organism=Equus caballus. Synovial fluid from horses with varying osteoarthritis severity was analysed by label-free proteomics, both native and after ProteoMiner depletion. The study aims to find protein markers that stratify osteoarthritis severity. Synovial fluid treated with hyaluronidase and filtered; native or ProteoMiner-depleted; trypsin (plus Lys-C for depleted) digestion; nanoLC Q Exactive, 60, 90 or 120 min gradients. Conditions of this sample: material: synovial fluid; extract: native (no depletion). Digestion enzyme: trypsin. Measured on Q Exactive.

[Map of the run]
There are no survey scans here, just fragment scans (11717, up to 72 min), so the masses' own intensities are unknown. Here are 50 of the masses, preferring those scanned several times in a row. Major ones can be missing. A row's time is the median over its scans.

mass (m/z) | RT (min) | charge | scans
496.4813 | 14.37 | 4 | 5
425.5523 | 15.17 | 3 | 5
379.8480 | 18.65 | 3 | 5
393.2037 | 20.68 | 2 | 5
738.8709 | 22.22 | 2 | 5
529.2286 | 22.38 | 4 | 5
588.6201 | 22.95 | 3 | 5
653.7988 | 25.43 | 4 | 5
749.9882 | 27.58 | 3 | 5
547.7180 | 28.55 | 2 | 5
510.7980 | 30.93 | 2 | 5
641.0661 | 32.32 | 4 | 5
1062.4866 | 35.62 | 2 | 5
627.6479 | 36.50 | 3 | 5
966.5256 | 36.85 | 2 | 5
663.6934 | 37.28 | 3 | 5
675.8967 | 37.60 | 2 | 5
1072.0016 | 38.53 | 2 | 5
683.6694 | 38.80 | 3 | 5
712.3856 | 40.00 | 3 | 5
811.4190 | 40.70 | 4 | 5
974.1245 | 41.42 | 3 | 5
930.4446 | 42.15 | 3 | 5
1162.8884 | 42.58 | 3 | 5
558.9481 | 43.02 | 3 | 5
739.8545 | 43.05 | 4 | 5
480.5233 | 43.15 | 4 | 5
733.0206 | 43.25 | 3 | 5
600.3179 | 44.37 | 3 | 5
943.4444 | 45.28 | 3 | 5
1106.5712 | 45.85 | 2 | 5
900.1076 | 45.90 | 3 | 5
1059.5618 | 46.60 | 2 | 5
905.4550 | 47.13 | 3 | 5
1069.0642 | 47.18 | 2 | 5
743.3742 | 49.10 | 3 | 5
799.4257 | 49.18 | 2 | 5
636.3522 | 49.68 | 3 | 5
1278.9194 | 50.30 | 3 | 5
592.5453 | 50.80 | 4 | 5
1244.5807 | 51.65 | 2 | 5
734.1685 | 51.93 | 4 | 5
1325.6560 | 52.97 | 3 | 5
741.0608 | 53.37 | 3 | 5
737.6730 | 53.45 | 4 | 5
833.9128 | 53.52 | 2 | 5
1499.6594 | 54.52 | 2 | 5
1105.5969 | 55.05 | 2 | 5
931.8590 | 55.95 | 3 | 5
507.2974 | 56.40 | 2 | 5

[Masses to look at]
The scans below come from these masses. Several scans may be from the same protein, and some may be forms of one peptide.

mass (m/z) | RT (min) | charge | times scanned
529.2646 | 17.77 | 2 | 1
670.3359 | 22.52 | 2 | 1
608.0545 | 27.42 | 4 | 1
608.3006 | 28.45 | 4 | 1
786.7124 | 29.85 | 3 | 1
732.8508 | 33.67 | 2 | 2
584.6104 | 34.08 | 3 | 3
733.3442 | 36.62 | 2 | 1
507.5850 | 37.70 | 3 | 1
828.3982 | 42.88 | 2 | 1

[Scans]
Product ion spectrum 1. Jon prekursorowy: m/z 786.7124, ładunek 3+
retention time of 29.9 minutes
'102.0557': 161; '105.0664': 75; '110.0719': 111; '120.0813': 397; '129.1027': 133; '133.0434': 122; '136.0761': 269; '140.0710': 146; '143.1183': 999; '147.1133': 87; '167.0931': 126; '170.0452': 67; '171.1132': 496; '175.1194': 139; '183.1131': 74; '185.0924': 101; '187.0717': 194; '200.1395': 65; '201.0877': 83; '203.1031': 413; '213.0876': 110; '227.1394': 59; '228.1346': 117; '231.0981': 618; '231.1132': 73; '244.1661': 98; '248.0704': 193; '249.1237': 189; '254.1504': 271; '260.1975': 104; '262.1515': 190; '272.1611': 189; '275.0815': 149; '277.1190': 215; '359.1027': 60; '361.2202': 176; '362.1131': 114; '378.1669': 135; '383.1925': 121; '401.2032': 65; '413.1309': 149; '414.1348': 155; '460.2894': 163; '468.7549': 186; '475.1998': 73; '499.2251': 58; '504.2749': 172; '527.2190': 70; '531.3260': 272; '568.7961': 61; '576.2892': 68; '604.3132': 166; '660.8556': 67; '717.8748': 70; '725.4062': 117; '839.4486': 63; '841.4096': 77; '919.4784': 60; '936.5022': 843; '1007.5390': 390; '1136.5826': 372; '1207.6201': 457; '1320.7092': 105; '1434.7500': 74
Peak labels: y1 175.1194, y2 262.1515, y3 361.2202, y4 460.2894, y5 531.3260, y6 725.4062, y7 839.4486, y8 936.5022, y8²⁺ 468.7549, y9 1007.5390, y9²⁺ 504.2749, y10 1136.5826, y10²⁺ 568.7961, y11 1207.6201, y11²⁺ 604.3132, y12 1320.7092, y12²⁺ 660.8556, y13 1434.7500, y13²⁺ 717.8748, y15²⁺ 841.4096, b2 171.1132, b3 272.1611, b4 401.2032, y8-NH3 919.4784, b3-H2O 254.1504, b4-H2O 383.1925, a2 143.1183, a3 244.1661, internal NL-CO 200.1395, internal AE 201.0877, internal TE-CO 203.1031, internal TE-H2O 213.0876, internal NL 228.1346, internal TE 231.0981, internal SC[Carbamidomethyl] 248.0704, internal EF-CO 249.1237, internal C[Carbamidomethyl]N 275.0815, internal EF 277.1190, internal SC[Carbamidomethyl]N 362.1131, internal TEF 378.1669, internal SC[Carbamidomethyl]NL 475.1998, internal PNH[Carbamidomethyl]AV 576.2892, immonium E 102.0557, immonium H 110.0719, immonium F 120.0813, immonium C(cam) 133.0434
Candidate: AVTEFESC[Carbamidomethyl]NLAEAPNH[Carbamidomethyl]AVVSR
Assignment confidence: high
Next best: -

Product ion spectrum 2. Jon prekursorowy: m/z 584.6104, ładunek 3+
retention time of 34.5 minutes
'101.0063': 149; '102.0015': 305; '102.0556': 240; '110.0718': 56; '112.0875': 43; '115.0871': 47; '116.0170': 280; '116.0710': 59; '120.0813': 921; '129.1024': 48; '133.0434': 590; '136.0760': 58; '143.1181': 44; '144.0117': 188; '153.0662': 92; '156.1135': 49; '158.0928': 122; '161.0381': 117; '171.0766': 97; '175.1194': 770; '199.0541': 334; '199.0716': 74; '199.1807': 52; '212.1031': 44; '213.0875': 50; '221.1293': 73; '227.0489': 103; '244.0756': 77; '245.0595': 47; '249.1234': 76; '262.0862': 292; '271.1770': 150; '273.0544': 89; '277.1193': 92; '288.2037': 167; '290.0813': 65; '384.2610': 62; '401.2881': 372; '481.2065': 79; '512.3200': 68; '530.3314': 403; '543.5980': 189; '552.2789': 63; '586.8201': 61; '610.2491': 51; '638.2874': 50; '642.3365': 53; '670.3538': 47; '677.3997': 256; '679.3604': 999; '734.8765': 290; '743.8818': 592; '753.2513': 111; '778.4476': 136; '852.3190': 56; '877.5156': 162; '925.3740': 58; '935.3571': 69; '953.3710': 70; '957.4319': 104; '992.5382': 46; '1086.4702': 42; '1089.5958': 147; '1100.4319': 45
Peak labels: none
Candidate: unknown

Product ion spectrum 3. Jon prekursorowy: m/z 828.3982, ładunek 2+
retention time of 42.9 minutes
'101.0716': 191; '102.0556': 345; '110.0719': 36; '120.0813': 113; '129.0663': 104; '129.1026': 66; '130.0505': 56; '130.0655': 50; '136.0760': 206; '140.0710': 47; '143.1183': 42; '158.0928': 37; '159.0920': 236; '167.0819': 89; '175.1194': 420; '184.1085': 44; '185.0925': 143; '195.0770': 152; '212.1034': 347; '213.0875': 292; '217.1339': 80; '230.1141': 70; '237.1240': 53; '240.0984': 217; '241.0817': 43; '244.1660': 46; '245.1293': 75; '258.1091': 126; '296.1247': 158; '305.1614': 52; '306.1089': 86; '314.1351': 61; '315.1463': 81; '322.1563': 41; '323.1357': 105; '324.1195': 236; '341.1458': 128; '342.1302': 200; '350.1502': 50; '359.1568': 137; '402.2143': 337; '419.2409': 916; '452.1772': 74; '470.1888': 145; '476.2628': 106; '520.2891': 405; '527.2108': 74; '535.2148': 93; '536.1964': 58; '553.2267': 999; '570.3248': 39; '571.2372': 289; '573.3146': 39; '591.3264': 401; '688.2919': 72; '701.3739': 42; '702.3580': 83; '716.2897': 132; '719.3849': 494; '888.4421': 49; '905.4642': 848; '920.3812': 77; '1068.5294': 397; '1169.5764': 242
Peak labels: y1 175.1194, y3 419.2409, y4 520.2891, y5 591.3264, y6 719.3849, y7 905.4642, y8 1068.5294, y9 1169.5764, b2 230.1141, b3 359.1568, y1-NH3 158.0928, y2-NH3 305.1614, y3-NH3 402.2143, y5-H2O 573.3146, y6-H2O 701.3739, y6-NH3 702.3580, y7-NH3 888.4421, b2-H2O 212.1034, b2-NH3 213.0875, b3-H2O 341.1458, b3-NH3 342.1302, b4-NH3 470.1888, b5-NH3 571.2372, b7-NH3 920.3812, a1 101.0716, internal PF-CO 217.1339, internal EQ-H2O 240.0984, internal PF 245.1293, internal EQ 258.1091, internal WQ 315.1463, internal YW-CO 322.1563, internal YW 350.1502, immonium E 102.0556, immonium F 120.0813, immonium Y 136.0760, immonium W 159.0920
Candidate: QTEQTYWQATPFR
Assignment confidence: very high
Next best: -

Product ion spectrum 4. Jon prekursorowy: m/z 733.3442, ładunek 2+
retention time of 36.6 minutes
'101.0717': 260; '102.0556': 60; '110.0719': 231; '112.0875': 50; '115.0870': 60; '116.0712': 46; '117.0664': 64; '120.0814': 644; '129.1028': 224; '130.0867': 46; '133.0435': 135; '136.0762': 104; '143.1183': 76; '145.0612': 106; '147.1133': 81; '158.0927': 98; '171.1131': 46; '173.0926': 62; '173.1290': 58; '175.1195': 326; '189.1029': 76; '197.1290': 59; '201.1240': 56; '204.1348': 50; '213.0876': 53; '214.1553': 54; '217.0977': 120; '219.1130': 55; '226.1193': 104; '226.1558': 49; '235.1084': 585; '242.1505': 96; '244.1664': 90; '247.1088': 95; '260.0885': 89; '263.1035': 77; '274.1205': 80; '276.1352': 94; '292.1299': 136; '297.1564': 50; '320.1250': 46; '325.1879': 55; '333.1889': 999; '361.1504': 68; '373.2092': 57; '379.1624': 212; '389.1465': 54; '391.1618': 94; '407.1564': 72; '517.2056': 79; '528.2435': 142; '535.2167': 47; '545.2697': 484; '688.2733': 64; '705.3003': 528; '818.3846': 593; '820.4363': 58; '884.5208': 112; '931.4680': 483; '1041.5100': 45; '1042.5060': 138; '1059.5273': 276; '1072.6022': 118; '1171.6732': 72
Peak labels: y1 175.1195, y3 333.1889, y5 545.2697, y6 705.3003, y7 818.3846, y8 931.4680, y9 1059.5273, b2 145.0612, b3 260.0885, b4 407.1564, b5 535.2167, y1-NH3 158.0927, y5-NH3 528.2435, y6-NH3 688.2733, y9-H2O 1041.5100, y9-NH3 1042.5060, b4-H2O 389.1465, b5-H2O 517.2056, a2 117.0664, a4 379.1624, internal PD 213.0876, internal QL-CO 214.1553, internal N[Deamidated]F-CO 235.1084, internal QL 242.1505, internal N[Deamidated]F 263.1035, internal LC[Carbamidomethyl] 274.1205, internal FQ 276.1352, internal GN[Deamidated]F 320.1250, internal N[Deamidated]FQ 391.1618, immonium Q 101.0717, immonium R-NH3 112.0875, immonium F 120.0814, immonium C(cam) 133.0435
Candidate: SGN[Deamidated]FQLLC[Carbamidomethyl]PDGTR
Assignment confidence: very high
Next best: -

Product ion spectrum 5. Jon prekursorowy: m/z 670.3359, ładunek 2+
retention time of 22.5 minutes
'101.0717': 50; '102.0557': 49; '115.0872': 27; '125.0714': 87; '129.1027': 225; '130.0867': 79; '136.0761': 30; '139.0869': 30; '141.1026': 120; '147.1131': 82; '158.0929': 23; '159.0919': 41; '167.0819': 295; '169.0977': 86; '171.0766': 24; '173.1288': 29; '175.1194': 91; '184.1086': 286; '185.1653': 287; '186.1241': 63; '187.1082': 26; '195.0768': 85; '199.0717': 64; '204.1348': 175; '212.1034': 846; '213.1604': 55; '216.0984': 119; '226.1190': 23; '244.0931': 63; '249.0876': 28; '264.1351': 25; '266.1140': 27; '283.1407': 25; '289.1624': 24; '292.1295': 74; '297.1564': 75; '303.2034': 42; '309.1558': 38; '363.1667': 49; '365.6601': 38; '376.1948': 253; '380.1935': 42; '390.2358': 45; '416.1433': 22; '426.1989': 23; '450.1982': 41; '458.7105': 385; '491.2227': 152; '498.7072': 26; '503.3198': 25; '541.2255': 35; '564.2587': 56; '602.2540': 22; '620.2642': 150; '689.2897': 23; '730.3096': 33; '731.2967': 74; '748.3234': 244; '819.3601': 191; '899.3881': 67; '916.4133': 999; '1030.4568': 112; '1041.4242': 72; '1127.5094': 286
Peak labels: y1 175.1194, y2 289.1624, y3 376.1948, y4 491.2227, y5 620.2642, y6 748.3234, y7 819.3601, y8 916.4133, y8²⁺ 458.7105, y9 1030.4568, y10 1127.5094, y10²⁺ 564.2587, b2 213.1604, y1-NH3 158.0929, y5-H2O 602.2540, y6-H2O 730.3096, y6-NH3 731.2967, y6-H2O²⁺ 365.6601, y8-NH3 899.3881, y8-NH3²⁺ 450.1982, a2 185.1653, internal PA-CO 141.1026, internal PA 169.0977, internal PN-CO 184.1086, internal PN 212.1034, internal NPA 283.1407, internal PAQ 297.1564, internal PNP 309.1558, internal PNPA 380.1935, internal PAQE 426.1989, internal PAQED 541.2255, immonium Q 101.0717, immonium E 102.0557
Candidate: LVPNPAQEDSNR
Assignment confidence: very high
Next best: -

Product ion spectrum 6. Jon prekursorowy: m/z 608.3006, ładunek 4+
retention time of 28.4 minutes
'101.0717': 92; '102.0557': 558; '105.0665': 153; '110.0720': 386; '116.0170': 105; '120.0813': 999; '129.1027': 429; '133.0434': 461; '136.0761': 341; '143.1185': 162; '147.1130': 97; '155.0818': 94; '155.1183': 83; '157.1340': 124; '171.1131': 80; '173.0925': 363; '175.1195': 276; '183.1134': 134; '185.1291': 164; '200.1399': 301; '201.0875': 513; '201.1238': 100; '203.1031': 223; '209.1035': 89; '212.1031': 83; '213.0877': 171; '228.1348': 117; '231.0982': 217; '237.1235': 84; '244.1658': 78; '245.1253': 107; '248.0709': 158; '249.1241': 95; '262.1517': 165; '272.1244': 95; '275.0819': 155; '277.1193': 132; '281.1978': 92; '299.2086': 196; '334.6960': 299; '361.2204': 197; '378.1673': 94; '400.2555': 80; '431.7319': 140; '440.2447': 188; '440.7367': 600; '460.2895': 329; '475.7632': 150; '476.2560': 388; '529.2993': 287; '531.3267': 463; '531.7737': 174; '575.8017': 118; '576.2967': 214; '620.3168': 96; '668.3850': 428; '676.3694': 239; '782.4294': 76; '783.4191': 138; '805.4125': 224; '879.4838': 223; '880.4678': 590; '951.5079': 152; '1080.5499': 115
Against scan 1, this peptide measures about 72.06 Da heavier. The peaks in common include scan 1's y1, y2, y3, y4 and y5.
Peak labels: y1 175.1195, y2 262.1517, y3 361.2204, y4 460.2895, y5 531.3267, y6 668.3850, y6²⁺ 334.6960, y7 783.4191, y8 880.4678, y8²⁺ 440.7367, y9 951.5079, y9²⁺ 476.2560, y10 1080.5499, y11²⁺ 576.2967, b2 200.1399, b3 299.2086, b4 400.2555, b5 529.2993, b6 676.3694, b7 805.4125, y2-NH3 245.1253, y8-H2O²⁺ 431.7319, y10-H2O²⁺ 531.7737, b2-NH3 183.1134, b3-H2O 281.1978, internal AV-CO 143.1185, internal LA-CO 157.1340, internal AV 171.1131, internal AE-CO 173.0925, internal LA 185.1291, internal AE 201.0875, internal VT 201.1238, internal TE-CO 203.1031, internal HA 209.1035, internal PN[Deamidated] 213.0877, internal NL 228.1348, internal TE 231.0982, internal SC[Carbamidomethyl] 248.0709, internal EF-CO 249.1241, internal AEA 272.1244, internal C[Carbamidomethyl]N 275.0819, internal EF 277.1193, internal TEF 378.1673, immonium E 102.0557, immonium H 110.0720, immonium F 120.0813, immonium C(cam) 133.0434
Candidate: KAVTEFESC[Carbamidomethyl]NLAEAPN[Deamidated]HAVVSR
Assignment confidence: very high
Next best: -

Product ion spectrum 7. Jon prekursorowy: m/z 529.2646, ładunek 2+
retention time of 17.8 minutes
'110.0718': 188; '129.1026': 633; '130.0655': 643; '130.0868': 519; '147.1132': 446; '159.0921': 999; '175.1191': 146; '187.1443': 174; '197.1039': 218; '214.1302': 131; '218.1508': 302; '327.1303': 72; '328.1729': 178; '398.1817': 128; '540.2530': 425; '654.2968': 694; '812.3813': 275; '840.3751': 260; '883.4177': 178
Peak labels: y1 147.1132, y2 218.1508, b1 214.1302, b2 328.1729, b4 540.2530, b5 654.2968, b6 840.3751, y1-H2O 129.1026, y1-NH3 130.0868, a6 812.3813, internal NPD 327.1303, immonium W 159.0921
Candidate: [Carbamidomethyl]-RNPDNWAK
Assignment confidence: high
Next best: -

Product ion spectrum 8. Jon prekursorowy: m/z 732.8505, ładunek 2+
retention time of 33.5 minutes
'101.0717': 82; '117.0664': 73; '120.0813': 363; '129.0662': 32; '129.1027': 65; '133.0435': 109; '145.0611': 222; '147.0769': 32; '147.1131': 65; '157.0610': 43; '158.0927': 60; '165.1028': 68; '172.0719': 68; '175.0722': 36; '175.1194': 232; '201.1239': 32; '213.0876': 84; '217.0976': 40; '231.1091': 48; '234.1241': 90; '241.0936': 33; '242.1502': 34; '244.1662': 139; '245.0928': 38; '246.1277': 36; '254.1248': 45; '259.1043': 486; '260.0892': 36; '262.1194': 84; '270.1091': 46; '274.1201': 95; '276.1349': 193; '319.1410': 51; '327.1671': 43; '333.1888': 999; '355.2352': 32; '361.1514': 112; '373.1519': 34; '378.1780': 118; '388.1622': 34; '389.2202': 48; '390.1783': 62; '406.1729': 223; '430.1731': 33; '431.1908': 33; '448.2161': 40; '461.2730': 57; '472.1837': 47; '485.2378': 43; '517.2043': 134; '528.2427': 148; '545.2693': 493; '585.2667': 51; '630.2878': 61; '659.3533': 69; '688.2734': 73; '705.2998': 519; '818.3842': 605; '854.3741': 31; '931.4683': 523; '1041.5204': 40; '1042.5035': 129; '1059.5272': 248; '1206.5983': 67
Relative to scan 4, the neutral mass is about 0.99 Da lighter. Shared peaks include scan 4's b2, y1, y3, y5, y6, y7, y8 and y9. Moved by the same mass: that scan's b3 to 259.1043, b4 to 406.1729.
Peak labels: y1 175.1194, y3 333.1888, y4 448.2161, y5 545.2693, y6 705.2998, y7 818.3842, y8 931.4683, y9 1059.5272, y10 1206.5983, b2 145.0611, b3 259.1043, b4 406.1729, y1-NH3 158.0927, y4-NH3 431.1908, y5-NH3 528.2427, y6-NH3 688.2734, y9-H2O 1041.5204, y9-NH3 1042.5035, b3-H2O 241.0936, b4-H2O 388.1622, b5-NH3 517.2043, b6-NH3 630.2878, a2 117.0664, a3 231.1091, a4 378.1780, internal GN 172.0719, internal PD 213.0876, internal NF-CO 234.1241, internal QL 242.1502, internal LC[Carbamidomethyl]-CO 246.1277, internal NF 262.1194, internal PDG 270.1091, internal LC[Carbamidomethyl] 274.1201, internal FQ 276.1349, internal GNF 319.1410, internal QLL 355.2352, internal FQL 389.2202, internal NFQ 390.1783, immonium Q 101.0717, immonium F 120.0813, immonium C(cam) 133.0435
Candidate: SGNFQLLC[Carbamidomethyl]PDGTR
Assignment confidence: very high
Next best: -

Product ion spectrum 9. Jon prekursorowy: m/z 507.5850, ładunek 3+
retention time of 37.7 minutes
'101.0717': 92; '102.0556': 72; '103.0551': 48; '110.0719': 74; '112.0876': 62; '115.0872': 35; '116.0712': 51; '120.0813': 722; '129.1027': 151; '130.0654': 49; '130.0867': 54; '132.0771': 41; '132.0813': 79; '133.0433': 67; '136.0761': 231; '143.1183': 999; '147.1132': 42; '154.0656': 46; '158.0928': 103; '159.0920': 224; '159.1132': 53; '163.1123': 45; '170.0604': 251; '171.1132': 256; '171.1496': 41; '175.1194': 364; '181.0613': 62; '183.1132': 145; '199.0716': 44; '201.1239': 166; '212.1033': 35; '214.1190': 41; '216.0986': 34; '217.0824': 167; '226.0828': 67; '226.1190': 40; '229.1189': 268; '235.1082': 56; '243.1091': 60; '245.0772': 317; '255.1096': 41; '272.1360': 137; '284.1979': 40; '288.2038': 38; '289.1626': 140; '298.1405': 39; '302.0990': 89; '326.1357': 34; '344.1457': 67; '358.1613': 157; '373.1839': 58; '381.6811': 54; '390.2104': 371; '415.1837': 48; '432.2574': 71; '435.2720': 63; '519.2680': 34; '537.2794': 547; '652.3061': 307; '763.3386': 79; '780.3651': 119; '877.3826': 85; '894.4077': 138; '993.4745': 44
Peak labels: y1 175.1194, y2 289.1626, y3 390.2104, y4 537.2794, y5 652.3061, y6 780.3651, y7 894.4077, y8 993.4745, b2 171.1132, b3 284.1979, y1-NH3 158.0928, y2-NH3 272.1360, y3-NH3 373.1839, y4-H2O 519.2680, y6-NH3 763.3386, y6-H2O²⁺ 381.6811, y7-NH3 877.3826, a2 143.1183, internal ID-CO 201.1239, internal VN 214.1190, internal TN 216.0986, internal DE-CO 217.0824, internal ID 229.1189, internal NQ 243.1091, internal DE 245.0772, internal DEV-H2O 326.1357, internal DEV 344.1457, internal IDE 358.1613, immonium Q 101.0717, immonium E 102.0556, immonium R-NH3 112.0876, immonium F 120.0813
Candidate: GLIDEVNQDFTNR
Assignment confidence: very high
Next best: -

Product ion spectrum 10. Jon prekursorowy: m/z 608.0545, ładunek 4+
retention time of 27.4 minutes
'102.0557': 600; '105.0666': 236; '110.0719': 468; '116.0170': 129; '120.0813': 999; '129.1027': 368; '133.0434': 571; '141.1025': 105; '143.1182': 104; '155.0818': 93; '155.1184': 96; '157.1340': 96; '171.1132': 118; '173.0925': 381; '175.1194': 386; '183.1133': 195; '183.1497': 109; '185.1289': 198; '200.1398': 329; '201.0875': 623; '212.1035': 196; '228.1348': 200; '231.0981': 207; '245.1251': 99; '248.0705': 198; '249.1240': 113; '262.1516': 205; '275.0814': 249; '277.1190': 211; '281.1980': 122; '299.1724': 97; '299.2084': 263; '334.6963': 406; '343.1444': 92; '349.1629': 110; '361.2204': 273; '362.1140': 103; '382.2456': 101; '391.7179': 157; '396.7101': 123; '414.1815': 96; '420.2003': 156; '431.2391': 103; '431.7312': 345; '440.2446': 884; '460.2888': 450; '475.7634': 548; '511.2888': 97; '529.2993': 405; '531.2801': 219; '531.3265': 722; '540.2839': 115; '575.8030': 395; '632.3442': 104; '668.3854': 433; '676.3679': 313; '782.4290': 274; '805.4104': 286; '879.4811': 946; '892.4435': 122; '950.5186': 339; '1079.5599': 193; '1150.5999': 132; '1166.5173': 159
Relative to scan 6, this peptide measures about 0.98 Da lighter. Recurring here: that scan's b7, y1, y2, y3, y4, y5, y6 and y6²⁺. Shifted by that mass, divided by the ion's charge: that scan's y7 to 782.4290, y8 to 879.4811, y8²⁺ to 440.2446, y9 to 950.5186, y9²⁺ to 475.7634.
Peak labels: y1 175.1194, y2 262.1516, y3 361.2204, y4 460.2888, y5 531.3265, y6 668.3854, y6²⁺ 334.6963, y7 782.4290, y7²⁺ 391.7179, y8 879.4811, y8²⁺ 440.2446, y9 950.5186, y9²⁺ 475.7634, y10 1079.5599, y10²⁺ 540.2839, y11 1150.5999, y11²⁺ 575.8030, y12²⁺ 632.3442, b2 200.1398, b3 299.2084, b5 529.2993, b6 676.3679, b7 805.4104, b8 892.4435, b10 1166.5173, y2-NH3 245.1251, y8-H2O²⁺ 431.2391, y8-NH3²⁺ 431.7312, y10-H2O²⁺ 531.2801, b2-NH3 183.1133, b3-H2O 281.1980, b3-H2O²⁺ 141.1025, b4-H2O 382.2456, b5-H2O 511.2888, internal AV-CO 143.1182, internal LA-CO 157.1340, internal AV 171.1132, internal AE-CO 173.0925, internal LA 185.1289, internal AE 201.0875, internal PN 212.1035, internal NL 228.1348, internal TE 231.0981, internal SC[Carbamidomethyl] 248.0705, internal EF-CO 249.1240, internal C[Carbamidomethyl]N 275.0814, internal EF 277.1190, internal NLA 299.1724, internal PNH 349.1629, internal SC[Carbamidomethyl]N 362.1140, internal APNH 420.2003, immonium E 102.0557, immonium H 110.0719, immonium F 120.0813, immonium C(cam) 133.0434
Candidate: KAVTEFESC[Carbamidomethyl]NLAEAPNHAVVSR
Assignment confidence: very high
Next best: -

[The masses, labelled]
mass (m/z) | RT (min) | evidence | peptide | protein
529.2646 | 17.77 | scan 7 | [Carbamidomethyl]-RNPDNWAK | Transferrin (O97973)
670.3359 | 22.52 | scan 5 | LVPNPAQEDSNR | THBS4
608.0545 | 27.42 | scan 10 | KAVTEFESC[Carbamidomethyl]NLAEAPNHAVVSR | Transferrin (O97973)
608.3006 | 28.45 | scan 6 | KAVTEFESC[Carbamidomethyl]NLAEAPN[Deamidated]HAVVSR | Transferrin (O97973)
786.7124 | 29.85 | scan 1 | AVTEFESC[Carbamidomethyl]NLAEAPNH[Carbamidomethyl]AVVSR | Transferrin (O97973)
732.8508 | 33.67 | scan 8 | SGNFQLLC[Carbamidomethyl]PDGTR | Transferrin (O97973)
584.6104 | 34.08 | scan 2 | unassigned | -
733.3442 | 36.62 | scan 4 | SGN[Deamidated]FQLLC[Carbamidomethyl]PDGTR | Transferrin (O97973)
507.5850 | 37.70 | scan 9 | GLIDEVNQDFTNR | FGA
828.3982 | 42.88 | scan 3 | QTEQTYWQATPFR | THBS4

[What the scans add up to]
- Scans 1, 4, 6, 7, 8 and 10: 4 peptides of Transferrin (O97973). These scans cover residues 1-8 and 12-46 of its 61 residues.
- Scans 3 and 5: 2 peptides of Thrombospondin-4 (THBS4, F7E0P3). These scans cover residues 685-696 and 815-827 of its 961 residues.